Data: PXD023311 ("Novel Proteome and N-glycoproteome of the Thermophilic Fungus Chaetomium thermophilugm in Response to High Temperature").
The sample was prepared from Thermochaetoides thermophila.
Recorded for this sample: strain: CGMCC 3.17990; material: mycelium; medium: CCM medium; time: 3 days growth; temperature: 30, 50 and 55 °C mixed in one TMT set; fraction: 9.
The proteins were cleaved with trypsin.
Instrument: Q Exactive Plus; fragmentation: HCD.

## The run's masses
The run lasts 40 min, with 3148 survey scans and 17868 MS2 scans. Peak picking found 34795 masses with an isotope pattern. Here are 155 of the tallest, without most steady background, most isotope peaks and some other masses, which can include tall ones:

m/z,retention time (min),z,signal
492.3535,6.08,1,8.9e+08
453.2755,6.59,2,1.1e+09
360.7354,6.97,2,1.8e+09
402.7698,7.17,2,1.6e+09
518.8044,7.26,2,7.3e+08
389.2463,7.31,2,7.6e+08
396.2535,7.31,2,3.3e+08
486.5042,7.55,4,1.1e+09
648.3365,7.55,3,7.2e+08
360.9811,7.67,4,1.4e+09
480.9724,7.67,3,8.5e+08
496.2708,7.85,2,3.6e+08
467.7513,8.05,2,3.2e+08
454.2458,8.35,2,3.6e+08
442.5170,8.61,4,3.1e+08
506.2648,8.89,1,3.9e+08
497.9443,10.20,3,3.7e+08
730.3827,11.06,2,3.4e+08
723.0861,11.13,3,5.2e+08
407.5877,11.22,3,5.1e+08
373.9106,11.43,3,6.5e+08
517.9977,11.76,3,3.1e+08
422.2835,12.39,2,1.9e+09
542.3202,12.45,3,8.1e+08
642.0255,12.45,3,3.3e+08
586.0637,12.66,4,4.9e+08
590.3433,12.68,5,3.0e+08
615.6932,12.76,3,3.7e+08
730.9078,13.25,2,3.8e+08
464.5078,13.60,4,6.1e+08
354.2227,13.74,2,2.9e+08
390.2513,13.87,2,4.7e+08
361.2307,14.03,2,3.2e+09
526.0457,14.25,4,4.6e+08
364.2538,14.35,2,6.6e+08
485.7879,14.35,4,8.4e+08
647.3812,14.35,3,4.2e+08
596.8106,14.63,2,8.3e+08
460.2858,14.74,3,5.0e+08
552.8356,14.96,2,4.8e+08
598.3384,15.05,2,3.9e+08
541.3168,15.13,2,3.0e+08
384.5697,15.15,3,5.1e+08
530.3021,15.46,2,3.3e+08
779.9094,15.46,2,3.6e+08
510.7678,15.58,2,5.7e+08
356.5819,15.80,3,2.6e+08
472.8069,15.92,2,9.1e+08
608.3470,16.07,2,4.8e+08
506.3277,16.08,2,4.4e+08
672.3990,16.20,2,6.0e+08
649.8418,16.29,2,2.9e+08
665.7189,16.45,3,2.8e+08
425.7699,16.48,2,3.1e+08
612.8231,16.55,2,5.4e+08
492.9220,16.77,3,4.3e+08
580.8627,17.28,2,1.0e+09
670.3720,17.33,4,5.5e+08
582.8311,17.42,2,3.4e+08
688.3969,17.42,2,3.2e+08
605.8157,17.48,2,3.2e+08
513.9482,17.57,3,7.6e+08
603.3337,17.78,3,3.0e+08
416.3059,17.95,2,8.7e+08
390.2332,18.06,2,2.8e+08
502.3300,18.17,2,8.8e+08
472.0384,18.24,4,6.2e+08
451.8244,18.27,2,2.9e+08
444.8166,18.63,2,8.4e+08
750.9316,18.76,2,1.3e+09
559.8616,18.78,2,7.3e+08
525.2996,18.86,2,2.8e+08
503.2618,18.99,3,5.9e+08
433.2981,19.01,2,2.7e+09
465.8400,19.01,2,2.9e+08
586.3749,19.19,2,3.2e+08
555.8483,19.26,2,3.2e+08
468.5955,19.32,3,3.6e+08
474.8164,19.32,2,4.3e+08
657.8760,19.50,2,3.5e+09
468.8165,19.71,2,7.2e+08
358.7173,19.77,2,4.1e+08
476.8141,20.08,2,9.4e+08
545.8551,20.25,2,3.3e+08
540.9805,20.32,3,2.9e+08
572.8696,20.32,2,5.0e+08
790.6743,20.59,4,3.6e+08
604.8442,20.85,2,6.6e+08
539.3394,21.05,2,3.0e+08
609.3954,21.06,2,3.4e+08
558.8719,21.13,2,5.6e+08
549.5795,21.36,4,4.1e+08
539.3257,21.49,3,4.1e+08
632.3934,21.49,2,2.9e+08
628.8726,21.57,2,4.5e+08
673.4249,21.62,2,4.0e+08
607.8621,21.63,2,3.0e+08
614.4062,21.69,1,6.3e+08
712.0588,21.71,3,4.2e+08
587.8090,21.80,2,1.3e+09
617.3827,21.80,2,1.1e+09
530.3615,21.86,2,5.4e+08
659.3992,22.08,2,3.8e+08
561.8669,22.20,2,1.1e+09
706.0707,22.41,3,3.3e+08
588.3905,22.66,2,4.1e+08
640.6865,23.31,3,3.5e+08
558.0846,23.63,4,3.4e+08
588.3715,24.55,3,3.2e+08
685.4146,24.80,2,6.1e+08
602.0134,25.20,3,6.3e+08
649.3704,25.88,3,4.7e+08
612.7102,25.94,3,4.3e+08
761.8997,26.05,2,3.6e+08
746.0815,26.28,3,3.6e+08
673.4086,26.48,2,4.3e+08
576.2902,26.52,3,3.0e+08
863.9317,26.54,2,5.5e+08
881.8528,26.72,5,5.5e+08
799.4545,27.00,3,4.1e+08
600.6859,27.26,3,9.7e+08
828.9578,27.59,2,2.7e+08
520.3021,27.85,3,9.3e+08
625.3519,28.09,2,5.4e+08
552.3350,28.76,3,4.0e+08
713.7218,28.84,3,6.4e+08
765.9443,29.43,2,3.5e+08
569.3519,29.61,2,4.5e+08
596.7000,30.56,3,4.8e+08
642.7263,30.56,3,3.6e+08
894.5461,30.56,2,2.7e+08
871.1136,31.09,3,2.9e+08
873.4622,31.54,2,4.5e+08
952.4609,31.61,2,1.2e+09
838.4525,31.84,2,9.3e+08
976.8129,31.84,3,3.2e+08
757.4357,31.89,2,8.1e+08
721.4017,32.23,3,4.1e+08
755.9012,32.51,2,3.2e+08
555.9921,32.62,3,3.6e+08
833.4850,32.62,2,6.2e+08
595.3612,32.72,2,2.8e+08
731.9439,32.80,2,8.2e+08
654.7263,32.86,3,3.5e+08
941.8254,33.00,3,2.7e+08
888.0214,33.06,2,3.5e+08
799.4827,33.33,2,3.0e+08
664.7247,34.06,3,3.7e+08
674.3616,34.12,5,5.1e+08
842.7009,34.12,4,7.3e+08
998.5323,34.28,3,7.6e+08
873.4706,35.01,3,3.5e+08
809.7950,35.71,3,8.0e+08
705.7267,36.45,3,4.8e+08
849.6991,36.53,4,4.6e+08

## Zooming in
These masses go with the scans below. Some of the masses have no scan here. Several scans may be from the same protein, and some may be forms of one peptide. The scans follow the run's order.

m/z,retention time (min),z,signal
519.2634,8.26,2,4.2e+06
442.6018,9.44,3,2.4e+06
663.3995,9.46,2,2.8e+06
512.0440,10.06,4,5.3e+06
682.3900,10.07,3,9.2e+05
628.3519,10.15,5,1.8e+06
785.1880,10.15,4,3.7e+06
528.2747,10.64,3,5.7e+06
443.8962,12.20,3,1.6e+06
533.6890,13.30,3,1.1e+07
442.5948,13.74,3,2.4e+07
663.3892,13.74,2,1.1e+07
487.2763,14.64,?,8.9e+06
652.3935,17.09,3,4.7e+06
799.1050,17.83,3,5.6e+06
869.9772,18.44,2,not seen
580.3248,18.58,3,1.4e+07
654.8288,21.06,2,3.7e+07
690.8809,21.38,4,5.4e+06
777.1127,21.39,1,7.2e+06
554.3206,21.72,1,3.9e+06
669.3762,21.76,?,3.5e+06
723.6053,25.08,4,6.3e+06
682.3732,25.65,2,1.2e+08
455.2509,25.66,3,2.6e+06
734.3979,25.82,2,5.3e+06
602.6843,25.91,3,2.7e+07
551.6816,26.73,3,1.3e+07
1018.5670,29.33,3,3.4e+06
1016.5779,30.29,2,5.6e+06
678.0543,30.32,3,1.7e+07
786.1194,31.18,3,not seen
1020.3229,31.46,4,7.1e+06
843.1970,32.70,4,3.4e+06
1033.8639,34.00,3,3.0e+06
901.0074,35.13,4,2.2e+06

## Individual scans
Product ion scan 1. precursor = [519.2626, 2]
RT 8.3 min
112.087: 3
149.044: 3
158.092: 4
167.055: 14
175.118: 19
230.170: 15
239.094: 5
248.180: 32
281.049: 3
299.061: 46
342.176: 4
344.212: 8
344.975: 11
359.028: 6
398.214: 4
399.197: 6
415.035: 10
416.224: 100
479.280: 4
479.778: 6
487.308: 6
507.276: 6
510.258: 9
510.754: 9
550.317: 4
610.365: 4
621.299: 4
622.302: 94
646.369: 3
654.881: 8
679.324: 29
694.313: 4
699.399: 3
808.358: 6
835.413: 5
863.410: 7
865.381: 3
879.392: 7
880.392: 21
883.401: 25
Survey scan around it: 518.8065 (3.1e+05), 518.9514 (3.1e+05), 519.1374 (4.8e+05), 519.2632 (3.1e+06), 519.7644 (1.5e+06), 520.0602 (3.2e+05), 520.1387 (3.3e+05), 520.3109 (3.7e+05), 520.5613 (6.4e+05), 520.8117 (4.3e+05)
Ion assignments:
mz,ion
175.118,y1 +R
416.224,y4 +GPS
694.313,y6 +YD
344.212,b1 +(+229.16)-N
507.276,b2 +Y
622.302,b3 +D
679.324,b4 +G
863.410,b6 +PS
158.092,y1-NH3
342.176,y3-NH3
398.214,y4-H2O
399.197,y4-NH3
479.280,a2
835.413,a6
510.258,p-H2O++
510.754,p-NH3++
112.087,immonium R-NH3
230.170,tag ion
Leading candidate: (+229.16)-NYDGPSR
Probability correct: 0.98
Runners-up: none in contention

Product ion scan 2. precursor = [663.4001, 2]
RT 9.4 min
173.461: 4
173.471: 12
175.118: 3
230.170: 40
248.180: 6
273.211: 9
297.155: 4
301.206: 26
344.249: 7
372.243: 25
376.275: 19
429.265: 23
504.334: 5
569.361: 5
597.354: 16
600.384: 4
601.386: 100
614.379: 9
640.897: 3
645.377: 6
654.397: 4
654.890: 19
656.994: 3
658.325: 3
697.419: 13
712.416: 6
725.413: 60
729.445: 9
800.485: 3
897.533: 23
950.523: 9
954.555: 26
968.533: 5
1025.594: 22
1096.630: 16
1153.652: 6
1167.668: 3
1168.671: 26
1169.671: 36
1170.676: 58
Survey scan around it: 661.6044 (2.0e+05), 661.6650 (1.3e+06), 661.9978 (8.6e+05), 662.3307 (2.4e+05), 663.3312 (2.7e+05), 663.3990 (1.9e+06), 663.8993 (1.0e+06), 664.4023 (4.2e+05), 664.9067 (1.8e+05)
Ion assignments:
mz,ion
376.275,y1 +K(+229.16)
504.334,y2 +Q
601.386,y3 +P
729.445,y4 +Q
800.485,y5 +A
897.533,y6 +P
954.555,y7 +G
1025.594,y8 +A
301.206,b1 +(+229.16)-A
372.243,b2 +A
429.265,b3 +G
597.354,b5 +PA
725.413,b6 +Q
950.523,b8 +PQ
712.416,y4-NH3
273.211,a1
344.249,a2
569.361,a5
697.419,a6
654.397,p-H2O++
654.890,p-NH3++
297.155,PAQ internal
230.170,tag ion
Leading candidate: (+229.16)-AAGPAQPQK(+229.16)
Probability correct: 0.99
Runners-up: none in contention

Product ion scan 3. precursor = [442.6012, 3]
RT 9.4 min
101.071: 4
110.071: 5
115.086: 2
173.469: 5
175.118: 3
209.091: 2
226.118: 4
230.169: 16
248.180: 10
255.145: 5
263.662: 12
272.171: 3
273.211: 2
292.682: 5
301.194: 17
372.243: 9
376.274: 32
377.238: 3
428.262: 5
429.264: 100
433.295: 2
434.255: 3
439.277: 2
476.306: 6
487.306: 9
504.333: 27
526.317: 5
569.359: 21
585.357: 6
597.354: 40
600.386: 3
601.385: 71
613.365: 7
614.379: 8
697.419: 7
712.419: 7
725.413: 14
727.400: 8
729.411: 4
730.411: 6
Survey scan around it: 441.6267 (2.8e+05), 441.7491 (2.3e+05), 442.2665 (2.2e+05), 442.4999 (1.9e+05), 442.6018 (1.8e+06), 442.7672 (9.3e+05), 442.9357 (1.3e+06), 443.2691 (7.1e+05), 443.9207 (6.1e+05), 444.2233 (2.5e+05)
The same neutral mass as scan 2, in a different charge state and at about the same time. Shared peaks include scan 2's b2, b3, b5, b6, y1, y2 and y3.
Ion assignments:
mz,ion
376.274,y1 +K(+229.16)
504.333,y2 +Q
601.385,y3 +P
301.194,y3++
372.243,b2 +(+229.16)-AA
429.264,b3 +G
526.317,b4 +P
597.354,b5 +A
725.413,b6 +Q
487.306,y2-NH3
292.682,y3-NH3++
712.419,y4-NH3
273.211,a1
569.359,a5
697.419,a6
226.118,QP internal
101.071,immonium Q
230.169,tag ion
Leading candidate: (+229.16)-AAGPAQPQK(+229.16)
Probability correct: 0.99
Runners-up: none in contention

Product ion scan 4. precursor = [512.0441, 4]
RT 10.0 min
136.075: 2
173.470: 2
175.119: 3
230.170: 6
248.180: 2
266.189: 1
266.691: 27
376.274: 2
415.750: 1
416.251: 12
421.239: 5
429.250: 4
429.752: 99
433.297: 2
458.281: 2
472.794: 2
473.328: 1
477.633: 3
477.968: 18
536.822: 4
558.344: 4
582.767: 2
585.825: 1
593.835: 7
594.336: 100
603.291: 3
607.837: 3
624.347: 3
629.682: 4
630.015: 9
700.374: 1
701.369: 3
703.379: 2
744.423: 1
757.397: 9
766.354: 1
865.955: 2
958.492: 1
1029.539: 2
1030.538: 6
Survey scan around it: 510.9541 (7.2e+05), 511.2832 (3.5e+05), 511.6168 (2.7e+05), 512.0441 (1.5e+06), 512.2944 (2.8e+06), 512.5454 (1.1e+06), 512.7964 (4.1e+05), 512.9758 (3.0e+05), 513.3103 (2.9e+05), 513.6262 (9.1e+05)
Ion assignments:
mz,ion
175.119,y1 +R
266.691,y2++ +K(+229.16)
429.752,y5++ +PND
607.837,y8++ +LQD
416.251,b3++ +(+229.16)-EK(+229.16)D
472.794,b4++ +L
536.822,b5++ +Q
594.336,b6++ +D
757.397,b9++ +PND
624.347,b10+++ +K(+229.16)
744.423,y4-NH3
421.239,y5-NH3++
585.825,b6-NH3++
230.170,tag ion
Leading candidate: (+229.16)-EK(+229.16)DLQDPNDK(+229.16)R
Probability correct: 0.99
Runners-up: none in contention

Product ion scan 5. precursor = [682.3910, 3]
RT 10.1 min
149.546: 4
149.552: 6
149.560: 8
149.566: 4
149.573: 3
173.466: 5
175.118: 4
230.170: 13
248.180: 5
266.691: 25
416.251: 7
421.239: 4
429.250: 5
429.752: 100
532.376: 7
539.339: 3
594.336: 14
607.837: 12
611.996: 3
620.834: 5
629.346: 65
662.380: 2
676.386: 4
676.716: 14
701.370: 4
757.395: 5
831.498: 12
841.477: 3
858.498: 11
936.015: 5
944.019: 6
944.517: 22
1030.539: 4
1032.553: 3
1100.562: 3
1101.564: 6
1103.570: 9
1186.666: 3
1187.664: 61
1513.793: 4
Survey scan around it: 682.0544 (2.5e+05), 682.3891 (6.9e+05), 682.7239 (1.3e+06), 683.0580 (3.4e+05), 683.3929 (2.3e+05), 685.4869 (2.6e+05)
The same neutral mass as scan 4, at another charge and at about the same time. Recurring here: scan 4's b3++, b6++, b9++, y1, y2++, y5++ and y8++.
Ion assignments:
mz,ion
175.118,y1 +R
532.376,y2 +K(+229.16)
266.691,y2++
858.498,y5 +PND
429.752,y5++
607.837,y8++ +LQD
831.498,b3 +(+229.16)-EK(+229.16)D
416.251,b3++
1187.664,b6 +LQD
594.336,b6++
1513.793,b9 +PND
757.395,b9++
841.477,y5-NH3
421.239,y5-NH3++
676.386,p-H2O+++
676.716,p-NH3+++
230.170,tag ion
Leading candidate: (+229.16)-EK(+229.16)DLQDPNDK(+229.16)R
Probability correct: 0.99
Runners-up: none in contention

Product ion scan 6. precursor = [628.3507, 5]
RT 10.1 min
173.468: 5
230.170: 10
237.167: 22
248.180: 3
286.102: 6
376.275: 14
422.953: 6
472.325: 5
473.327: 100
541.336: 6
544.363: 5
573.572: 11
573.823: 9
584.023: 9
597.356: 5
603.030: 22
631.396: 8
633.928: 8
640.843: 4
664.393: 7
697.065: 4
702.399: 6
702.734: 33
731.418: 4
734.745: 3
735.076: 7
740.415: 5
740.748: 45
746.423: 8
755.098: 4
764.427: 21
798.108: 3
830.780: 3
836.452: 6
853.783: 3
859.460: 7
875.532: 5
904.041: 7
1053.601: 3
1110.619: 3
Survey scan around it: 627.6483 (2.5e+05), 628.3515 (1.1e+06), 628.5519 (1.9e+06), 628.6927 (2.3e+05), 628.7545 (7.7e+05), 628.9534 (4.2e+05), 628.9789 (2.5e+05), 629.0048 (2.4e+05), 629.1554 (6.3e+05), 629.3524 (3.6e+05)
Ion assignments:
mz,ion
376.275,y1 +K(+229.16)
473.327,y2 +P
237.167,y2++
544.363,y3 +A
631.396,y4 +S
746.423,y5 +D
633.928,b5++
422.953,b5+++
541.336,b9+++
875.532,b10++ +Q
584.023,b10+++
904.041,b11++ +G
603.030,b11+++
664.393,b13+++ +PS
1053.601,b14++ +D
702.734,b14+++
1110.619,b15++ +N
740.748,b15+++
764.427,b16+++ +A
798.108,b17+++ +T
836.452,b18+++ +D
230.170,tag ion
Leading candidate: (+229.16)-QK(+229.16)PPK(+229.16)PSGNQGPSDNATDSAPK(+229.16)
Probability correct: 0.99
Runners-up: none in contention

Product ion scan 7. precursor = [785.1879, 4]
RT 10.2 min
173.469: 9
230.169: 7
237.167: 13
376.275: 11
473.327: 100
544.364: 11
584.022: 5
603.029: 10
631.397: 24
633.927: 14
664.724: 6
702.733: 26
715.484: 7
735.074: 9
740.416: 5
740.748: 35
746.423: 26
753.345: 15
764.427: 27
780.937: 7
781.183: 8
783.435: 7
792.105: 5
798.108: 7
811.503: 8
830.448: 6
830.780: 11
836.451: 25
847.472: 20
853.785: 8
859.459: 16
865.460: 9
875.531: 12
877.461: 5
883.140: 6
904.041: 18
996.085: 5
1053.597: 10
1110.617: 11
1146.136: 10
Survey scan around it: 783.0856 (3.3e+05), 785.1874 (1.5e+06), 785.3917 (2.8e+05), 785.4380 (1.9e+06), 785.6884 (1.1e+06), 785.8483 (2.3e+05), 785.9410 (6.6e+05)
Same neutral mass as scan 6, in a different charge state and at about the same time. Shared peaks include that scan's b17+++, b18+++, y1, y2, y2++, y3, y4 and y5.
Ion assignments:
mz,ion
376.275,y1 +K(+229.16)
473.327,y2 +P
237.167,y2++
544.364,y3 +A
631.397,y4 +S
746.423,y5 +D
847.472,y6 +T
715.484,b2 +(+229.16)-QK(+229.16)
633.927,b5++ +PPK(+229.16)
811.503,b9++
875.531,b10++ +Q
584.022,b10+++
904.041,b11++ +G
603.029,b11+++
996.085,b13++ +PS
1053.597,b14++ +D
702.733,b14+++
1110.617,b15++ +N
740.748,b15+++
1146.136,b16++ +A
764.427,b16+++
798.108,b17+++ +T
836.451,b18+++ +D
865.460,b19+++ +S
830.448,y6-NH3
780.937,p-NH3++++
230.169,tag ion
781.183,p-NH3++++ isotope
Leading candidate: (+229.16)-QK(+229.16)PPK(+229.16)PSGNQGPSDNATDSAPK(+229.16)
Probability correct: 0.99
Runners-up: none in contention

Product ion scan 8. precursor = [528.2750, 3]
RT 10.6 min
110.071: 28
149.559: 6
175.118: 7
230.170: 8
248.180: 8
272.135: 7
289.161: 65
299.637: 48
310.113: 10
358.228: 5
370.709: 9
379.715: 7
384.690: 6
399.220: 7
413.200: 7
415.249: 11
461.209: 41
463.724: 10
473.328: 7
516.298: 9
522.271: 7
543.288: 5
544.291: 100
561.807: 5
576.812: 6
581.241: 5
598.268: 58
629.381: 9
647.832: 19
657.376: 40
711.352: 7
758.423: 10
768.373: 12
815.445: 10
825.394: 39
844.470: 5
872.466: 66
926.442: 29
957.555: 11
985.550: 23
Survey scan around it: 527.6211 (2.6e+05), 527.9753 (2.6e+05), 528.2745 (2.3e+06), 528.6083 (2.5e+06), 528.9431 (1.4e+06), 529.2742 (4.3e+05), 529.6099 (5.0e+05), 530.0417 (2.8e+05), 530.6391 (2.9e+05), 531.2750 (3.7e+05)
Ion assignments:
mz,ion
175.118,y1 +R
289.161,y2 +N
461.209,y4 +GD
598.268,y5 +H
299.637,y5++
711.352,y6 +I
768.373,y7 +G
384.690,y7++
825.394,y8 +G
413.200,y8++
926.442,y9 +T
463.724,y9++
358.228,b2 +(+229.16)-GA
415.249,b3 +G
544.291,b4 +E
657.376,b5 +I
758.423,b6 +T
815.445,b7 +G
872.466,b8 +G
985.550,b9 +I
561.807,b10++ +H
647.832,b12++ +GD
272.135,y2-NH3
581.241,y5-NH3
516.298,a4
629.381,a5
844.470,a8
957.555,a9
522.271,p-H2O+++
310.113,HGD internal
110.071,immonium H
230.170,tag ion
Leading candidate: (+229.16)-GAGEITGGIHGDNR
Probability correct: 0.99
Runners-up: none in contention

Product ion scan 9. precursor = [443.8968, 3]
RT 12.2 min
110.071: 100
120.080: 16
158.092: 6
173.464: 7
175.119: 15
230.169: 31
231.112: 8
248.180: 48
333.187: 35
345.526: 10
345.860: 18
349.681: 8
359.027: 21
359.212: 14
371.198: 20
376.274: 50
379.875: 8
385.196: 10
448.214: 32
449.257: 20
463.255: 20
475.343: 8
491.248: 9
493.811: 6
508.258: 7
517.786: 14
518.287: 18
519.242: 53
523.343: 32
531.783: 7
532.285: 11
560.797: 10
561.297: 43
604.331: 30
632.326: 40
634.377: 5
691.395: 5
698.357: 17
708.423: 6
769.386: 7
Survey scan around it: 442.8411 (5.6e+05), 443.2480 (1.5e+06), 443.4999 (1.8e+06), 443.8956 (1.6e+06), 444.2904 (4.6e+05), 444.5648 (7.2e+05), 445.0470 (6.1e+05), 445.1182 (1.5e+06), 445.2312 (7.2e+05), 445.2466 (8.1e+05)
Ion assignments:
mz,ion
175.119,y1 +R
333.187,y3 +TG
448.214,y4 +D
561.297,y5 +I
698.357,y6 +H
349.681,y6++
359.212,b1 +(+229.16)-E
519.242,b2 +C(+57.02)
632.326,b3 +I
769.386,b4 +H
385.196,b4++
158.092,y1-NH3
491.248,a2
604.331,a3
110.071,immonium H
230.169,tag ion
Leading candidate: (+229.16)-EC(+57.02)IHIDTGR
Probability correct: 0.99
Runners-up: none in contention

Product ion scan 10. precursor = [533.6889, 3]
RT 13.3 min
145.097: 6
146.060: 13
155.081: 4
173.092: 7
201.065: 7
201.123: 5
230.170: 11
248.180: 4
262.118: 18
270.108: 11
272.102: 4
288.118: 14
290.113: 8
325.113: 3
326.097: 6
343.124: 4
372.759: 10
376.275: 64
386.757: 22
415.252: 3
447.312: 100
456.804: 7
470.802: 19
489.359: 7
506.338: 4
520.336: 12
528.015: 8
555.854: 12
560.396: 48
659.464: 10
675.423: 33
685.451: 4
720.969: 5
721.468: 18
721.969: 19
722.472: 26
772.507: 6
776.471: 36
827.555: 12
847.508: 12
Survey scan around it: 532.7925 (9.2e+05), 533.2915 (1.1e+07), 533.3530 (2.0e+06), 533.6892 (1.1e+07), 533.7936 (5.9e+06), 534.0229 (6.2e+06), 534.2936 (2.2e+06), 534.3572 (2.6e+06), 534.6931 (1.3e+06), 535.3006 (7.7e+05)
Ion assignments:
mz,ion
376.275,y1 +K(+229.16)
489.359,y2 +I
560.396,y3 +A
659.464,y4 +V
827.555,y6 +PA
772.507,b3 +(+229.16)-K(+229.16)GQ
386.757,b3++
470.802,b5++ +PA
520.336,b6++ +V
555.854,b7++ +A
528.015,p-NH3+++
230.170,tag ion
Leading candidate: (+229.16)-K(+229.16)GQPAVAIK(+229.16)
Probability correct: 0.99
Runners-up: none in contention

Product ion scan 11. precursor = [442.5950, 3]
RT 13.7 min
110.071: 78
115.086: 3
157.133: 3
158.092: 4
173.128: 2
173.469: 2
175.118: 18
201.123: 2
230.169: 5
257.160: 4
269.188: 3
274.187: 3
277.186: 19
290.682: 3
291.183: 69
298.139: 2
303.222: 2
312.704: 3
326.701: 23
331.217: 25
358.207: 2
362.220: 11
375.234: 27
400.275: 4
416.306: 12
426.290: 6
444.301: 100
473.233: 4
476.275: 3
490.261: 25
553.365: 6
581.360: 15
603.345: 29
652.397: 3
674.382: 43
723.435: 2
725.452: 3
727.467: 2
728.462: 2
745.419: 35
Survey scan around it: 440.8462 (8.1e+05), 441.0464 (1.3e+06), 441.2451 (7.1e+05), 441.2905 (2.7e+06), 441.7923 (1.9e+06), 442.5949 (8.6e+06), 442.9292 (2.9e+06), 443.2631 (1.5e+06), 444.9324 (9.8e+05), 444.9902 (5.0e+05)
Ion assignments:
mz,ion
175.118,y1 +R
274.187,y2 +V
375.234,y3 +T
490.261,y4 +D
603.345,y5 +I
674.382,y6 +A
745.419,y7 +A
331.217,b1 +(+229.16)-T
444.301,b2 +L
581.360,b3 +H
291.183,b3++
652.397,b4 +A
326.701,b4++
723.435,b5 +A
362.220,b5++
476.275,b7++ +ID
158.092,y1-NH3
257.160,y2-NH3
358.207,y3-NH3
473.233,y4-NH3
426.290,b2-H2O
303.222,a1
416.306,a2
553.365,a3
173.128,TV-CO internal
201.123,TV internal
110.071,immonium H
230.169,tag ion
Leading candidate: (+229.16)-TLHAAIDTVR
Probability correct: 0.99
Runners-up: none in contention

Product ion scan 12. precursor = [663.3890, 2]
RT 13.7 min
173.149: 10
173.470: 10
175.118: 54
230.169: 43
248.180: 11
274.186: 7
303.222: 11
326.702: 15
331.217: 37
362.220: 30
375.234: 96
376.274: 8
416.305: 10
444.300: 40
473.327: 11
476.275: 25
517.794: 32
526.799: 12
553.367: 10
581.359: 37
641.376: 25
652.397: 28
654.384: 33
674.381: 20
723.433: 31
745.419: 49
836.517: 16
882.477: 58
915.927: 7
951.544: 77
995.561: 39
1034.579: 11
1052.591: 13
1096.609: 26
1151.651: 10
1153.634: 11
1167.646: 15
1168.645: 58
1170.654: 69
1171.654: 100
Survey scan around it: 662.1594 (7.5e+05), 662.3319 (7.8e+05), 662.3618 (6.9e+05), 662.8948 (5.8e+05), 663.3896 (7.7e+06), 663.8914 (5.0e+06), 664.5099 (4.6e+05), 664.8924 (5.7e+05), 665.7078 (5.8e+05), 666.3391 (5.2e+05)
Same neutral mass as scan 11, at another charge and at about the same time. Shared peaks include that scan's b5, b5++, b7++, y1, y2, y3, y6 and y7.
Ion assignments:
mz,ion
175.118,y1 +R
274.186,y2 +V
375.234,y3 +T
674.381,y6 +AID
745.419,y7 +A
882.477,y8 +H
995.561,y9 +L
331.217,b1 +(+229.16)-T
444.300,b2 +L
581.359,b3 +H
652.397,b4 +A
723.433,b5 +A
362.220,b5++
836.517,b6 +I
951.544,b7 +D
476.275,b7++
1052.591,b8 +T
526.799,b8++
1151.651,b9 +V
1034.579,b8-H2O
517.794,b8-H2O++
303.222,a1
416.305,a2
553.367,a3
654.384,p-H2O++
230.169,tag ion
Leading candidate: (+229.16)-TLHAAIDTVR
Probability correct: 0.99
Runners-up: none in contention

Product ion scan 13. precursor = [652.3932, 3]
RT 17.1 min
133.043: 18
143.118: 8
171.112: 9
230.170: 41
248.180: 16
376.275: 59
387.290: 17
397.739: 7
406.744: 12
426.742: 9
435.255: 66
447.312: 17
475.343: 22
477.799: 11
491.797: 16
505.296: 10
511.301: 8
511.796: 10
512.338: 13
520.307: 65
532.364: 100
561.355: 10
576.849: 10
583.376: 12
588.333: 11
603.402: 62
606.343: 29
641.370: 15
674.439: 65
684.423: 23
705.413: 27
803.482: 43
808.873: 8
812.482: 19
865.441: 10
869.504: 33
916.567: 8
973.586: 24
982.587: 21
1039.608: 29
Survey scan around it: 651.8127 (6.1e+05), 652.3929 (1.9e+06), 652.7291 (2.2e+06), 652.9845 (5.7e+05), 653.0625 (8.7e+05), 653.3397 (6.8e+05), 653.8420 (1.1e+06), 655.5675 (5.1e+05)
Ion assignments: none
Leading candidate: no reliable match

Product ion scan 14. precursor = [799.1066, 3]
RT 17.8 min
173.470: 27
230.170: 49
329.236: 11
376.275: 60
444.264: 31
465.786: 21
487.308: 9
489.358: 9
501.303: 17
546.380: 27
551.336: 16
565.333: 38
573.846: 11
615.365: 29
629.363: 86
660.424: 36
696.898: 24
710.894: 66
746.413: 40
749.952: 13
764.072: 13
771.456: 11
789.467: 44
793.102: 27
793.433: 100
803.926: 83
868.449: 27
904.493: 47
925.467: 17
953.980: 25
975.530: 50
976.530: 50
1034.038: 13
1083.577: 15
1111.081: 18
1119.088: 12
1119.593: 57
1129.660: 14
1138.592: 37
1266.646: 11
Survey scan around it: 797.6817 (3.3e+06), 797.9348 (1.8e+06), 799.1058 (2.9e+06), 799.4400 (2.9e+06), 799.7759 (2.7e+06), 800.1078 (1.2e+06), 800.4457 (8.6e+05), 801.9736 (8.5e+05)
Ion assignments:
mz,ion
376.275,y1 +K(+229.16)
489.358,y2 +I
546.380,y3 +G
660.424,y4 +N
789.467,y5 +E
904.493,y6 +D
975.530,y7 +A
1138.592,y8 +Y
1266.646,y9 +Q
976.530,y13++
1034.038,y14++ +D
329.236,b1 +(+229.16)-V
444.264,b2 +D
465.786,b4++ +K(+229.16)E
501.303,b5++ +A
1129.660,b6 +Q
565.333,b6++
629.363,b7++ +Q
710.894,b8++ +Y
746.413,b9++ +A
803.926,b10++ +D
868.449,b11++ +E
925.467,b12++ +N
953.980,b13++ +G
771.456,y5-H2O
793.102,p-H2O+++
793.433,p-NH3+++
487.308,K(+229.16)E internal
230.170,tag ion
Leading candidate: (+229.16)-VDK(+229.16)EAQQYADENGIK(+229.16)
Probability correct: 0.99
Runners-up: none in contention

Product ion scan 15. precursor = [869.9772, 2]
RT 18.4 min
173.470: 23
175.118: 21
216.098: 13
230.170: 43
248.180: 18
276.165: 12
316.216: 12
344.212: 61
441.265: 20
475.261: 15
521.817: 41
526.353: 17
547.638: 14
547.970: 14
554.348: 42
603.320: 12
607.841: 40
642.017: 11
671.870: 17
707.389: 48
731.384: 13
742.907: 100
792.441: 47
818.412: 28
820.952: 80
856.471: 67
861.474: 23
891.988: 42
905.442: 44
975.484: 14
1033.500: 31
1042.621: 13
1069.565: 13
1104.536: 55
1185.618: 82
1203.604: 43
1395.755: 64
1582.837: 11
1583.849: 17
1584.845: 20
Ion assignments:
mz,ion
175.118,y1 +R
975.484,y9
1185.618,y11 +PL
1395.755,y13 +PL
344.212,b1 +(+229.16)-N
441.265,b2 +P
554.348,b3 +L
316.216,a1
526.353,a3
861.474,p-NH3++
230.170,tag ion
Leading candidate: (+229.16)-NPLPLSASQEAQVR
Probability correct: 0.90
Runners-up: none in contention

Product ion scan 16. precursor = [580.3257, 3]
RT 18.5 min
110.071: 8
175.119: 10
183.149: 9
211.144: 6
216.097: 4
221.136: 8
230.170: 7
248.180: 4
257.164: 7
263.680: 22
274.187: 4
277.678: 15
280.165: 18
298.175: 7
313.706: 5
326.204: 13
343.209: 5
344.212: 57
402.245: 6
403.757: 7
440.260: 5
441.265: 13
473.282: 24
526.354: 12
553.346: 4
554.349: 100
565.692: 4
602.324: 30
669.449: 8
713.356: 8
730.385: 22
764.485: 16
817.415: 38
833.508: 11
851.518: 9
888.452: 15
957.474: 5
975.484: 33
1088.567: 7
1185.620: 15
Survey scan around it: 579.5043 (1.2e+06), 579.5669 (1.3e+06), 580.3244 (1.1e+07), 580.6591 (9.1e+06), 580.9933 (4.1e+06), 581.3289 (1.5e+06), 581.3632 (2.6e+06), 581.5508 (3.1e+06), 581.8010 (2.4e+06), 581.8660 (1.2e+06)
Same neutral mass as scan 15, at another charge and at about the same time. Recurring here: scan 15's b1, b2, b3, y1, y9 and y11.
Ion assignments:
mz,ion
175.119,y1 +R
274.187,y2 +V
402.245,y3 +Q
473.282,y4 +A
602.324,y5 +E
730.385,y6 +Q
817.415,y7 +S
888.452,y8 +A
975.484,y9 +S
1088.567,y10 +L
1185.620,y11 +P
344.212,b1 +(+229.16)-N
441.265,b2 +P
554.349,b3 +L
764.485,b5 +PL
851.518,b6 +S
713.356,y6-NH3
957.474,y9-H2O
833.508,b6-H2O
526.354,a3
183.149,PL-CO internal
211.144,PL internal
216.097,SQ internal
280.165,PLS-H2O internal
298.175,PLS internal
230.170,tag ion
Leading candidate: (+229.16)-NPLPLSASQEAQVR
Probability correct: 0.99
Runners-up: none in contention

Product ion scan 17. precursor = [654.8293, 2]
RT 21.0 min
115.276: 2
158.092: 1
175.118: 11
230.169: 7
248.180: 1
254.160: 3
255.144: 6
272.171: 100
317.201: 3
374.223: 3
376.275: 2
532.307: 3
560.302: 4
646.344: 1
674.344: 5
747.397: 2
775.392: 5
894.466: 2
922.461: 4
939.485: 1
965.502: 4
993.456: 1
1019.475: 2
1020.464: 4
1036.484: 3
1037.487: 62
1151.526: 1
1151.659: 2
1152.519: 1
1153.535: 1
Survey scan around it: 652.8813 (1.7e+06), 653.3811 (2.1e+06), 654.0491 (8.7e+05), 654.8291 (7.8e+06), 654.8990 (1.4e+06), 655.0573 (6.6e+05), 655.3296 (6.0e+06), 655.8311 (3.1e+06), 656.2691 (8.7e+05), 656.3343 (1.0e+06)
Ion assignments:
mz,ion
175.118,y1 +R
272.171,y2 +P
317.201,b1 +(+229.16)-S
374.223,b2 +G
560.302,b3 +W
674.344,b4 +N
775.392,b5 +T
922.461,b6 +F
1037.487,b7 +D
158.092,y1-NH3
254.160,y2-H2O
255.144,y2-NH3
1019.475,b7-H2O
1020.464,b7-NH3
532.307,a3
747.397,a5
894.466,a6
230.169,tag ion
Leading candidate: (+229.16)-SGWNTFDPR
Probability correct: 0.99
Runners-up: none in contention

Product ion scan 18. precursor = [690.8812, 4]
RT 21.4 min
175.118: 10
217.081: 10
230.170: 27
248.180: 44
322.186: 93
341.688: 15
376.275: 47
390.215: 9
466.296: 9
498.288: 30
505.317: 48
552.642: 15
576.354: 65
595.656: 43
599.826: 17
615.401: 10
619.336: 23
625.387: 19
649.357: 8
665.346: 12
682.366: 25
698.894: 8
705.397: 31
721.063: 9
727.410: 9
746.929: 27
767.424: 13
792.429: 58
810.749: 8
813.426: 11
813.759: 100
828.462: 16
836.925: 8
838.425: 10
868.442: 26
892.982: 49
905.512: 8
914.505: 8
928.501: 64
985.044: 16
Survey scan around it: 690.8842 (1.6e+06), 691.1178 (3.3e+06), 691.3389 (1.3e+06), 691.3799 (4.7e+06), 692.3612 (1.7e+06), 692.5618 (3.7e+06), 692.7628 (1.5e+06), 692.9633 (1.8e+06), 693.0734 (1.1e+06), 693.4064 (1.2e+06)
Ion assignments:
mz,ion
376.275,y1 +K(+229.16)
505.317,y2 +E
576.354,y3 +A
705.397,y4 +E
792.429,y5 +S
905.512,y6 +L
466.296,b2 +(+229.16)-VH
682.366,b4 +SE
341.688,b4++
390.215,b5++ +P
625.387,b7++ +LK(+229.16)
746.929,b9++ +NE
498.288,b9+++
828.462,b10++ +Y
552.642,b10+++
892.982,b11++ +E
595.656,b11+++
928.501,b12++ +A
619.336,b12+++
985.044,b13++ +L
217.081,SE internal
230.170,tag ion
Leading candidate: (+229.16)-VHSEPLK(+229.16)NEYEALSEAEK(+229.16)
Probability correct: 0.99
Runners-up: none in contention

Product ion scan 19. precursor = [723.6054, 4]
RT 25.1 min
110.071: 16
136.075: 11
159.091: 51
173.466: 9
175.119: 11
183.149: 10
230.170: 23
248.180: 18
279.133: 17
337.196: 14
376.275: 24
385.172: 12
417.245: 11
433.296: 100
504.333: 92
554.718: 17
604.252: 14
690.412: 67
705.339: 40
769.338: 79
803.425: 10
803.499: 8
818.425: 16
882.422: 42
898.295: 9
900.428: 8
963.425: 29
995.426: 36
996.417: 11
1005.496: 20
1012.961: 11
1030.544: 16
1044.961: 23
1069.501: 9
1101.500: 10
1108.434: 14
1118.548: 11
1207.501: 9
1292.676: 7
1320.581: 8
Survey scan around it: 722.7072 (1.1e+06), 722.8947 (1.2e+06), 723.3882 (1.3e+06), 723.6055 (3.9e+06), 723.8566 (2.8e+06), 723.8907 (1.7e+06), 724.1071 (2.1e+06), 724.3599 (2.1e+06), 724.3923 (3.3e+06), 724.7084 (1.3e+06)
Ion assignments:
mz,ion
376.275,y1 +K(+229.16)
433.296,y2 +G
504.333,y3 +A
690.412,y4 +W
803.499,y5 +I
900.428,y13++
1005.496,y15++ +PI
769.338,b4
882.422,b5 +I
995.426,b14++
1044.961,b15++ +V
1101.500,b16++ +I
337.196,y4-NH3++
705.339,b4-CH4SO
818.425,b5-CH4SO
110.071,immonium H
136.075,immonium Y
159.091,immonium W
230.170,tag ion
Leading candidate: (+229.16)-M(+15.99)YNDIPIYDDHHDDVIWAGK(+229.16)
Probability correct: 0.90
Runners-up: none in contention

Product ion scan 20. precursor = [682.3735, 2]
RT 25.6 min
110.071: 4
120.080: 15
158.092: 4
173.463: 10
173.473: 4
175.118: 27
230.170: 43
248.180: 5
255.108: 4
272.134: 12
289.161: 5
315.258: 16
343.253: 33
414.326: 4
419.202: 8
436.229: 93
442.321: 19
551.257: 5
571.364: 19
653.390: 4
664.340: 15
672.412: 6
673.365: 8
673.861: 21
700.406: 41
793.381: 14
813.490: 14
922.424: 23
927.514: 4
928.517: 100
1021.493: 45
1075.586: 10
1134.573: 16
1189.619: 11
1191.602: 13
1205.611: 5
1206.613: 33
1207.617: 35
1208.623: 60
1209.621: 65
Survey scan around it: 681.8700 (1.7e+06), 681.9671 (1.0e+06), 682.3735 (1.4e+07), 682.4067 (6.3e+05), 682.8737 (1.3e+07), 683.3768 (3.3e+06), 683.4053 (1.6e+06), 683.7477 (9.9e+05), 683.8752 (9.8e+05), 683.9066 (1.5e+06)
Ion assignments:
mz,ion
175.118,y1 +R
289.161,y2 +N
436.229,y3 +F
551.257,y4 +D
664.340,y5 +I
793.381,y6 +E
922.424,y7 +E
1021.493,y8 +V
343.253,b1 +(+229.16)-L
442.321,b2 +V
571.364,b3 +E
700.406,b4 +E
813.490,b5 +I
928.517,b6 +D
1075.586,b7 +F
1189.619,b8 +N
158.092,y1-NH3
272.134,y2-NH3
419.202,y3-NH3
315.258,a1
414.326,a2
672.412,a4
673.365,p-H2O++
673.861,p-NH3++
120.080,immonium F
230.170,tag ion
Leading candidate: (+229.16)-LVEEIDFNR
Probability correct: 0.99
Runners-up: none in contention

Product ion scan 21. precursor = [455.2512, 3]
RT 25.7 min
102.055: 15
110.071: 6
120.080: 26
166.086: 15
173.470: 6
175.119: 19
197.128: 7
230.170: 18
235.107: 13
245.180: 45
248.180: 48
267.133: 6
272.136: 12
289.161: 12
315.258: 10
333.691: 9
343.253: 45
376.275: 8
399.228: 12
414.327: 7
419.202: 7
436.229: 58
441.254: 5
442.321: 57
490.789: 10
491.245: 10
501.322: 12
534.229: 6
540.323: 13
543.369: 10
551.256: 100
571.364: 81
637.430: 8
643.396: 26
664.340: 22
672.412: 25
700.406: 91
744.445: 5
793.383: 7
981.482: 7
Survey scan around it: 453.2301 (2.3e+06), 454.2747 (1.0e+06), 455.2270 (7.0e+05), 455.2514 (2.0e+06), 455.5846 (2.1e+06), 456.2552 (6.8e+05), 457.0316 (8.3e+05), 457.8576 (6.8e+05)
The same neutral mass as scan 20, at another charge and at about the same time. The peaks in common include scan 20's b3, b4, y1, y2, y3, y4, y5 and y6.
Ion assignments:
mz,ion
175.119,y1 +R
289.161,y2 +N
436.229,y3 +F
551.256,y4 +D
664.340,y5 +I
793.383,y6 +E
343.253,b1 +(+229.16)-L
442.321,b2 +V
571.364,b3 +E
700.406,b4 +E
272.136,y2-NH3
419.202,y3-NH3
534.229,y4-NH3
315.258,a1
414.327,a2
543.369,a3
672.412,a4
102.055,immonium E
120.080,immonium F
230.170,tag ion
Leading candidate: (+229.16)-LVEEIDFNR
Probability correct: 0.99
Runners-up: none in contention

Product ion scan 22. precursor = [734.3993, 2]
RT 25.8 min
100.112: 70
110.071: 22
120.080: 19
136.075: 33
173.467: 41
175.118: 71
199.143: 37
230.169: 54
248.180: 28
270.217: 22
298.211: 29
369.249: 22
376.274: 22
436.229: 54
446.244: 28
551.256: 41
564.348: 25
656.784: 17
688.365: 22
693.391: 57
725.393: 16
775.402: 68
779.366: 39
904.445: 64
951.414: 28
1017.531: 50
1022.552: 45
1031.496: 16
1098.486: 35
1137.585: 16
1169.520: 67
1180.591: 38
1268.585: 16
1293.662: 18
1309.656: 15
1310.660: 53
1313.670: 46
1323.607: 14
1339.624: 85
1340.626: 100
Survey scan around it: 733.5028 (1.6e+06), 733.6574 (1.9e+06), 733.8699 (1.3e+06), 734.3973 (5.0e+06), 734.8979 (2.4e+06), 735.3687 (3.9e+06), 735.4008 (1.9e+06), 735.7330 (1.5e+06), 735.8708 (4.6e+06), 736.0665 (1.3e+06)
Ion assignments:
mz,ion
175.118,y1 +R
564.348,y4 +LYI
693.391,y5 +E
1022.552,y8 +TLD
1137.585,y9 +D
446.244,b2 +(+229.16)-TD
775.402,b5 +TLD
904.445,b6 +E
1017.531,b7 +L
1180.591,b8 +Y
725.393,p-H2O++
136.075,immonium Y
230.169,tag ion
Leading candidate: (+229.16)-TDTLDELYIR
Probability correct: 0.99
Runners-up: none in contention

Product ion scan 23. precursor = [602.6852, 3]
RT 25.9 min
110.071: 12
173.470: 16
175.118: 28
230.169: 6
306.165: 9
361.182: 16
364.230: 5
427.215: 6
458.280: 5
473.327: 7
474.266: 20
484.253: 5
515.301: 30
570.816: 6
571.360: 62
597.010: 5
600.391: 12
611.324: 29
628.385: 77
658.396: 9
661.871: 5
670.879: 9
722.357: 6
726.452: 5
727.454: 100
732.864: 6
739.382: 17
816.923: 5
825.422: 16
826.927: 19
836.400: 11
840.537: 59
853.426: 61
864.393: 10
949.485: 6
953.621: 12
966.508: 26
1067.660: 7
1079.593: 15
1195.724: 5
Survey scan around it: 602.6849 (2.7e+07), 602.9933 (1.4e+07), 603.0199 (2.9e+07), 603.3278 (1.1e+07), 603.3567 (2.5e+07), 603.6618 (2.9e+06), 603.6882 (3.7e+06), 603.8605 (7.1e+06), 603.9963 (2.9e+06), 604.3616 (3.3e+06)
Ion assignments:
mz,ion
175.118,y1 +R
361.182,y3 +AD
474.266,y4 +I
611.324,y5 +H
306.165,y5++
739.382,y6 +Q
853.426,y7 +N
427.215,y7++
966.508,y8 +I
1079.593,y9 +L
458.280,b2 +(+229.16)-DI
515.301,b3 +G
628.385,b4 +I
727.454,b5 +V
840.537,b6 +L
953.621,b7 +I
1067.660,b8 +N
1195.724,b9 +Q
722.357,y6-NH3
836.400,y7-NH3
949.485,y8-NH3
600.391,a4
597.010,p-NH3+++
110.071,immonium H
230.169,tag ion
Leading candidate: (+229.16)-DIGIVLINQHIADR
Probability correct: 0.99
Runners-up: none in contention

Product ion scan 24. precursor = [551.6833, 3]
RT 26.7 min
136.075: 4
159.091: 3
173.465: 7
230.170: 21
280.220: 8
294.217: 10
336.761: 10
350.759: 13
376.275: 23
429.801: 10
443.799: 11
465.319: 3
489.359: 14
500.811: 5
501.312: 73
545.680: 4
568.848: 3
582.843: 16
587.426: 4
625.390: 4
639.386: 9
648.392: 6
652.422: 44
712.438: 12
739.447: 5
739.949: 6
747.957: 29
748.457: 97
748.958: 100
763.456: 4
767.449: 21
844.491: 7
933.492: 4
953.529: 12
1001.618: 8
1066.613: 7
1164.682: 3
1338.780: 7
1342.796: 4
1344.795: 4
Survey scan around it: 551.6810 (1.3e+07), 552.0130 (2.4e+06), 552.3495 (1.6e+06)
Ion assignments:
mz,ion
376.275,y1 +K(+229.16)
489.359,y2 +I
652.422,y3 +Y
767.449,y4 +D
953.529,y5 +W
1066.613,y6 +L
587.426,b1 +(+229.16)-K(+229.16)
294.217,b1++
350.759,b2++ +L
443.799,b3++ +W
1001.618,b4 +D
501.312,b4++
1164.682,b5 +Y
582.843,b5++
639.386,b6++ +I
545.680,p-H2O+++
136.075,immonium Y
159.091,immonium W
230.170,tag ion
Leading candidate: (+229.16)-K(+229.16)LWDYIK(+229.16)
Probability correct: 0.99
Runners-up: none in contention

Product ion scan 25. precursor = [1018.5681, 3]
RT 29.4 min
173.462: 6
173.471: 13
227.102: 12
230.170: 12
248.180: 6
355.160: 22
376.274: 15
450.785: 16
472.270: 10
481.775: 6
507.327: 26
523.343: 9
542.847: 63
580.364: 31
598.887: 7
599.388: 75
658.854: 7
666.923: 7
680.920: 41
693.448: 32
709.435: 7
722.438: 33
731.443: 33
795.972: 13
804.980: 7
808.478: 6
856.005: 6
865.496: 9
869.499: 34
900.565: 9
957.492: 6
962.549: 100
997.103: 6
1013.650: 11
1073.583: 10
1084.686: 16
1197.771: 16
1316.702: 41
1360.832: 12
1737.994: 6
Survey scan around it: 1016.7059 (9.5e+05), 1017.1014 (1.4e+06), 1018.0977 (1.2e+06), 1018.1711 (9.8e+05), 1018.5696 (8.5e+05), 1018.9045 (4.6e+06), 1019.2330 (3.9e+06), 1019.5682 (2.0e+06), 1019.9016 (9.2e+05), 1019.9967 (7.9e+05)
Ion assignments:
mz,ion
376.274,y1 +K(+229.16)
523.343,y2 +F
580.364,y3 +G
693.448,y4 +L
808.478,y5 +D
865.496,y6 +G
962.549,y7 +P
481.775,y7++
1316.702,y10 +PEQ
658.854,y10++
900.565,b4
450.785,b4++
1013.650,b5 +I
507.327,b5++
1084.686,b6 +A
542.847,b6++
1197.771,b7 +L
599.388,b7++
1360.832,b8 +Y
680.920,b8++
731.443,b9++ +T
804.980,b10++ +F
1737.994,b11 +E
869.499,b11++
1073.583,y8-NH3
722.438,b9-H2O++
795.972,b10-H2O++
227.102,EP internal
355.160,PEQ internal
230.170,tag ion
Leading candidate: (+229.16)-K(+229.16)NQAIALYTFEPEQPGDLGFK(+229.16)
Probability correct: 0.99
Runners-up: none in contention

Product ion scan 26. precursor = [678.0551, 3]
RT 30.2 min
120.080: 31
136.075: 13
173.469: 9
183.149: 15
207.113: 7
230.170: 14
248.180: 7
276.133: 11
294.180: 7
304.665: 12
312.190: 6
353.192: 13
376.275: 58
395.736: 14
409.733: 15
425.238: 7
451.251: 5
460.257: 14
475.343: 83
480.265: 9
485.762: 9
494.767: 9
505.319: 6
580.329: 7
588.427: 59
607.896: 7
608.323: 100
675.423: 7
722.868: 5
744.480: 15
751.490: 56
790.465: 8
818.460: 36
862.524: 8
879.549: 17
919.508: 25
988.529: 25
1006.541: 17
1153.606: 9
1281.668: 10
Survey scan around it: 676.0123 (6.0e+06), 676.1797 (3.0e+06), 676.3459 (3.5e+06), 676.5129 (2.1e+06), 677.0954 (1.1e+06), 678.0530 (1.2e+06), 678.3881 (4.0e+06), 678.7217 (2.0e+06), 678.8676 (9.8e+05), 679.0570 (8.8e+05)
Ion assignments:
mz,ion
376.275,y1 +K(+229.16)
475.343,y2 +V
588.427,y3 +I
751.490,y4 +Y
879.549,y5 +Q
480.265,b2 +(+229.16)-SY
608.323,b3 +Q
818.460,b5 +PI
919.508,b6 +T
1006.541,b7 +S
1153.606,b8 +F
1281.668,b9 +Q
862.524,y5-NH3
988.529,b7-H2O
580.329,a3
790.465,a5
276.133,FQ internal
294.180,PIT-H2O internal
312.190,PIT internal
120.080,immonium F
136.075,immonium Y
230.170,tag ion
Leading candidate: (+229.16)-SYQPITSFQYIVK(+229.16)
Probability correct: 0.99
Runners-up: none in contention

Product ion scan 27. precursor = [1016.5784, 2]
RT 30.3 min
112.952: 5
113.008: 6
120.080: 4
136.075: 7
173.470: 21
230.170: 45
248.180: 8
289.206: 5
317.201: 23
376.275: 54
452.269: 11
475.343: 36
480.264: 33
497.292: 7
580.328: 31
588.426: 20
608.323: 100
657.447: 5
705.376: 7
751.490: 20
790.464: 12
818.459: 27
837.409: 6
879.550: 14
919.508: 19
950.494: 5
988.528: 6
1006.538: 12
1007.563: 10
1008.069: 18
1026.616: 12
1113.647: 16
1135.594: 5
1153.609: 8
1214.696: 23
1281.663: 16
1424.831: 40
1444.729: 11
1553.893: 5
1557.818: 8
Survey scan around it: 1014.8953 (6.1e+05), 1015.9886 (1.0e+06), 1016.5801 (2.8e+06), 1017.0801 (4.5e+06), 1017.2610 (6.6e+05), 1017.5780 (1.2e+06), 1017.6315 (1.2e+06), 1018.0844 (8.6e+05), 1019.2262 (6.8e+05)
Same neutral mass as scan 26, at another charge and at about the same time. Shared peaks include scan 26's b7, b8, b9, y1, y2, y3, y4 and y5.
Ion assignments:
mz,ion
376.275,y1 +K(+229.16)
475.343,y2 +V
588.426,y3 +I
751.490,y4 +Y
879.550,y5 +Q
1026.616,y6 +F
1113.647,y7 +S
1214.696,y8 +T
1424.831,y10 +PI
317.201,b1 +(+229.16)-S
480.264,b2 +Y
608.323,b3 +Q
705.376,b4 +P
818.459,b5 +I
919.508,b6 +T
1006.538,b7 +S
1153.609,b8 +F
1281.663,b9 +Q
1444.729,b10 +Y
1557.818,b11 +I
988.528,b7-H2O
1135.594,b8-H2O
289.206,a1
452.269,a2
580.328,a3
790.464,a5
1007.563,p-H2O++
1008.069,p-NH3++
120.080,immonium F
136.075,immonium Y
230.170,tag ion
Leading candidate: (+229.16)-SYQPITSFQYIVK(+229.16)
Probability correct: 0.99
Runners-up: none in contention

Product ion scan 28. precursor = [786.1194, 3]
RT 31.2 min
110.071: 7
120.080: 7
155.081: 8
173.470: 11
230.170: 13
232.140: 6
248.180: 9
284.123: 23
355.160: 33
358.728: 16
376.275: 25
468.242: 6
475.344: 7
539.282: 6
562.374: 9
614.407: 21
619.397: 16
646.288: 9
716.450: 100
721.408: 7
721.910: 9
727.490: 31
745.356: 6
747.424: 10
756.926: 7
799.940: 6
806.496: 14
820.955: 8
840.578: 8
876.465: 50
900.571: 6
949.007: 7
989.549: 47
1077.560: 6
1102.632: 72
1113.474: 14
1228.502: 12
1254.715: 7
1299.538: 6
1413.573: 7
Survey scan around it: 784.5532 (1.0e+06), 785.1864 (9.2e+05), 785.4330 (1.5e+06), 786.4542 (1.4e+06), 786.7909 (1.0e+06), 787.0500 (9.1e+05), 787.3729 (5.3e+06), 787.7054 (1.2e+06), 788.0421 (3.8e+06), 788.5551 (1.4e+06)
Ion assignments:
mz,ion
376.275,y1 +K(+229.16)
475.344,y2 +V
562.374,y3 +S
619.397,y4 +G
716.450,y5 +P
358.728,y5++
900.571,y7 +IA
1254.715,y11
747.424,b4
876.465,b5 +E
989.549,b6 +I
1102.632,b7 +L
155.081,PG internal
284.123,PGE internal
355.160,PGEA internal
468.242,PGEAI internal
539.282,PGEAIA internal
230.170,tag ion
Leading candidate: (+229.16)-W(+31.99)LSVEILPGEAIAPGSVK(+229.16)
Probability correct: 0.85
Runners-up: anything else (0.15)

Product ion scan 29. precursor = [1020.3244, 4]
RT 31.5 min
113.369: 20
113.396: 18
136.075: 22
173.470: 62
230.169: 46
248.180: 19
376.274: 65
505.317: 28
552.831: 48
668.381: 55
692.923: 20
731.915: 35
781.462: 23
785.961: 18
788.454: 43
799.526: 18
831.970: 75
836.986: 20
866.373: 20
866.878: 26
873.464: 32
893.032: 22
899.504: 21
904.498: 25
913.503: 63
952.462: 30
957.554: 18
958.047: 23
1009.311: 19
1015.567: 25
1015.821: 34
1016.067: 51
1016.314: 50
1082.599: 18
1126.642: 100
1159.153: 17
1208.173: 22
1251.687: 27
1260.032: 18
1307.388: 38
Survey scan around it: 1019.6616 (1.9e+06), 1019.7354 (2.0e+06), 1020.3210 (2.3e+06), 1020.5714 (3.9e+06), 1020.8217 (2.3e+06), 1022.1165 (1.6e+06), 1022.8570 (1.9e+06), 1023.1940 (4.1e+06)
Ion assignments:
mz,ion
376.274,y1 +K(+229.16)
799.526,y5
692.923,y10++
785.961,y12++ +GE
893.032,y14++ +LT
957.554,y15++ +E
1126.642,y18++ +PLQ
1208.173,y19++ +Y
1251.687,y20++ +S
552.831,b7++
731.915,b10++ +PFN
788.454,b11++ +L
831.970,b12++ +S
913.503,b13++ +Y
1082.599,b16++ +PLQ
904.498,b13-H2O++
1015.567,p-H2O++++
1015.821,p-NH3++++
136.075,immonium Y
230.169,tag ion
1016.067,p-NH3++++ isotope
1016.314,p-NH3++++ 2nd isotope
Leading candidate: (+229.16)-AGGGFQK(+229.16)PFNLSYPLQELTGETQLSRPQVVK(+229.16) as its M+1 isotope
Probability correct: 0.90
Runners-up: none in contention

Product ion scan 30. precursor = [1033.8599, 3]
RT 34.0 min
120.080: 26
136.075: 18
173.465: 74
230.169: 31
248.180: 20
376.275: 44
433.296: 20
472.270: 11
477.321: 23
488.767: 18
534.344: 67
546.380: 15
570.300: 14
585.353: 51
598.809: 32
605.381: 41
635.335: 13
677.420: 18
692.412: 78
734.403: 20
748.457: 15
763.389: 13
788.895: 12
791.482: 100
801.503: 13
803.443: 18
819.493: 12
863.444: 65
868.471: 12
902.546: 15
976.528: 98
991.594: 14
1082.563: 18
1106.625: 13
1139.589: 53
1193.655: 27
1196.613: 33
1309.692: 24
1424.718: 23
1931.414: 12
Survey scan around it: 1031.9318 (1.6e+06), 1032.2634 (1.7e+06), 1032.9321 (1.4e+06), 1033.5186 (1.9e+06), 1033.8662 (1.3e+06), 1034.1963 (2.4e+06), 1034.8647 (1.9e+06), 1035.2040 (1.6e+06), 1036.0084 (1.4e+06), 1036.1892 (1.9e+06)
Ion assignments:
mz,ion
376.275,y1 +K(+229.16)
477.321,y2 +T
534.344,y3 +G
605.381,y4 +A
692.412,y5 +S
791.482,y6 +V
991.594,y8 +TV
1106.625,y9 +D
1193.655,y10 +S
635.335,b3 +(+229.16)-YQN
734.403,b4 +V
863.444,b5 +E
976.528,b6 +L
1139.589,b7 +Y
1196.613,b8 +G
1309.692,b9 +L
1424.718,b10 +D
120.080,immonium F
136.075,immonium Y
230.169,tag ion
Leading candidate: (+229.16)-YQNVELYGLDTSFFSDTVVSAGTK(+229.16)
Probability correct: 0.90
Runners-up: none in contention

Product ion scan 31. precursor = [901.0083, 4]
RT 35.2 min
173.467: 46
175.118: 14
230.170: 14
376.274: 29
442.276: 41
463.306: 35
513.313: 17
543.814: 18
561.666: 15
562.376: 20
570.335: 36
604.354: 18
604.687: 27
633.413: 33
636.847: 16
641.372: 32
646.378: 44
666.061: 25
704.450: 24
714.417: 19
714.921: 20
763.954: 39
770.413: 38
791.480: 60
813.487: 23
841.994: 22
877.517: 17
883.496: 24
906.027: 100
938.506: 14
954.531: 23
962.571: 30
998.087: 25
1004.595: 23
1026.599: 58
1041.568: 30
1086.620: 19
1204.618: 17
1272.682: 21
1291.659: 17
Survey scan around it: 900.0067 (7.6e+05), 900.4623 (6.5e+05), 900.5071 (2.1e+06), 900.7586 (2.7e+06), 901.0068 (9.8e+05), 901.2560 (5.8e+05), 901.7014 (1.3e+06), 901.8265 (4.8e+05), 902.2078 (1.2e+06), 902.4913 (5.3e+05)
Ion assignments:
mz,ion
175.118,y1 +R
442.276,y4 +PAV
513.313,y5 +A
570.335,y6 +G
641.372,y7 +A
770.413,y8 +E
883.496,y9 +L
954.531,y10 +A
1041.568,y11 +S
1204.618,y12 +Y
1291.659,y13 +S
714.417,b9++
763.954,b10++ +V
813.487,b11++ +V
841.994,b12++ +G
877.517,b13++ +A
906.027,b14++ +G
962.571,b15++ +L
998.087,b16++ +A
1026.599,b17++ +G
230.170,tag ion
714.921,b9++ isotope
Leading candidate: (+229.16)-M(+15.99)ASEK(+229.16)PPVIVVGAGLAGLAASYSALEAGAPAVR as its M+3 isotope
Probability correct: 0.99
Runners-up: none in contention

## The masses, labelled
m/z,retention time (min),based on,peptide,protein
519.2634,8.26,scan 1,(+229.16)-NYDGPSR,Putative LAS seventeen-binding protein (G0S914)
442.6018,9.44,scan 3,(+229.16)-AAGPAQPQK(+229.16),CTHT_0029840
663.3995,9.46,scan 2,(+229.16)-AAGPAQPQK(+229.16),CTHT_0029840
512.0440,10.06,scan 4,(+229.16)-EK(+229.16)DLQDPNDK(+229.16)R,DM2 domain-containing protein (G0RXT4)
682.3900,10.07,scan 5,(+229.16)-EK(+229.16)DLQDPNDK(+229.16)R,DM2 domain-containing protein (G0RXT4)
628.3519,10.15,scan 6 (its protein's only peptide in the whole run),(+229.16)-QK(+229.16)PPK(+229.16)PSGNQGPSDNATDSAPK(+229.16),Putative cell fusion protein (G0S1S1) (rests on one peptide)
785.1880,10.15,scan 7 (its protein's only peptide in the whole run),(+229.16)-QK(+229.16)PPK(+229.16)PSGNQGPSDNATDSAPK(+229.16),Putative cell fusion protein (G0S1S1) (rests on one peptide)
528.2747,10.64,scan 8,(+229.16)-GAGEITGGIHGDNR,Fumarate reductase (G0SAV6)
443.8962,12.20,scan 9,(+229.16)-EC(+57.02)IHIDTGR,Calcium/calmodulin dependent protein kinase-like protein (G0S266)
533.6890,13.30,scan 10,(+229.16)-K(+229.16)GQPAVAIK(+229.16),CTHT_0029840
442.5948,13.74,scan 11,(+229.16)-TLHAAIDTVR,Calcium/calmodulin dependent protein kinase-like protein (G0S266)
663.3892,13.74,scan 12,(+229.16)-TLHAAIDTVR,Calcium/calmodulin dependent protein kinase-like protein (G0S266)
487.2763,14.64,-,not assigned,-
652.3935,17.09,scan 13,not assigned,-
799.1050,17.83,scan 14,(+229.16)-VDK(+229.16)EAQQYADENGIK(+229.16),CTHT_0029840
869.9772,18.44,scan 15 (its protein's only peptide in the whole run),(+229.16)-NPLPLSASQEAQVR,COX assembly mitochondrial protein (G0SF29) (rests on one peptide)
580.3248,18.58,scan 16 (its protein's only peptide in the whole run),(+229.16)-NPLPLSASQEAQVR,COX assembly mitochondrial protein (G0SF29) (rests on one peptide)
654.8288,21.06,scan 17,(+229.16)-SGWNTFDPR,Endo-chitosanase (G0S7C3)
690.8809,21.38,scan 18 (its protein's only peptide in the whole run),(+229.16)-VHSEPLK(+229.16)NEYEALSEAEK(+229.16),Uncharacterized protein (G0SEN4) (rests on one peptide)
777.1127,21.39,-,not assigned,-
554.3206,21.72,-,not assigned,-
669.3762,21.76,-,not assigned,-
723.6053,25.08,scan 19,(+229.16)-M(+15.99)YNDIPIYDDHHDDVIWAGK(+229.16),Putative LAS seventeen-binding protein (G0S914)
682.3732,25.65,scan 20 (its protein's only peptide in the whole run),(+229.16)-LVEEIDFNR,Eukaryotic translation initiation factor 3 subunit D (G0RZN4) (rests on one peptide)
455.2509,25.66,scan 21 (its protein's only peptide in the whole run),(+229.16)-LVEEIDFNR,Eukaryotic translation initiation factor 3 subunit D (G0RZN4) (rests on one peptide)
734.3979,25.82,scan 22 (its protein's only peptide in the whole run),(+229.16)-TDTLDELYIR,Condensin complex subunit 2 (G0SBJ6) (rests on one peptide)
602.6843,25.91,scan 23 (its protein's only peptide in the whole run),(+229.16)-DIGIVLINQHIADR,V-type proton ATPase subunit F (G0S3R8) (rests on one peptide)
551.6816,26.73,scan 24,(+229.16)-K(+229.16)LWDYIK(+229.16),DM2 domain-containing protein (G0RXT4)
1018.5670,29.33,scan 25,(+229.16)-K(+229.16)NQAIALYTFEPEQPGDLGFK(+229.16),Putative LAS seventeen-binding protein (G0S914)
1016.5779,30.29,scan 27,(+229.16)-SYQPITSFQYIVK(+229.16),Endo-chitosanase (G0S7C3)
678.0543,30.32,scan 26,(+229.16)-SYQPITSFQYIVK(+229.16),Endo-chitosanase (G0S7C3)
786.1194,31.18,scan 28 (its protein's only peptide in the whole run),(+229.16)-W(+31.99)LSVEILPGEAIAPGSVK(+229.16),Mitochondrial protein import protein mas5-like protein (G0SGQ5) (rests on one peptide)
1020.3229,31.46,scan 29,(+229.16)-AGGGFQK(+229.16)PFNLSYPLQELTGETQLSRPQVVK(+229.16) as its M+1 isotope,DM2 domain-containing protein (G0RXT4)
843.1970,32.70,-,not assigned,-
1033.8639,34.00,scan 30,(+229.16)-YQNVELYGLDTSFFSDTVVSAGTK(+229.16),Fumarate reductase (G0SAV6)
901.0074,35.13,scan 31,(+229.16)-M(+15.99)ASEK(+229.16)PPVIVVGAGLAGLAASYSALEAGAPAVR as its M+3 isotope,Fumarate reductase (G0SAV6)

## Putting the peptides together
- Scans 1, 19 and 25: 3 peptides of Putative LAS seventeen-binding protein (CTHT_0044180, G0S914, Chaetomium thermophilum). These scans cover residues 229-248, 294-300 and 352-372 of its 410 residues.
- Scans 2, 3, 10 and 14: 3 peptides of Eukaryotic translation initiation factor 5B (CTHT_0029840, G0S8G9, Chaetomium thermophilum). These scans cover residues 168-176, 933-947 and 1050-1058 of its 1116 residues.
- Scans 4, 5, 24 and 29: 3 peptides of DM2 domain-containing protein (CTHT_0000310, G0RXT4, Chaetomium thermophilum). These scans cover residues 157-205 of its 240 residues.
- Scans 8, 30 and 31: 3 peptides of Fumarate reductase (CTHT_0047930, G0SAV6, Chaetomium thermophilum). These scans cover residues 43-75, 101-124 and 500-513 of its 541 residues.
- Scans 9, 11 and 12: 2 peptides of Calcium/calmodulin dependent protein kinase-like protein (CTHT_0016150, G0S266, Chaetomium thermophilum). These scans cover residues 36-44 and 312-321 of its 475 residues.
- Scans 17, 26 and 27: 2 peptides of Endo-chitosanase (CTHT_0036340, G0S7C3, Chaetomium thermophilum). These scans cover residues 106-118 and 144-152 of its 468 residues.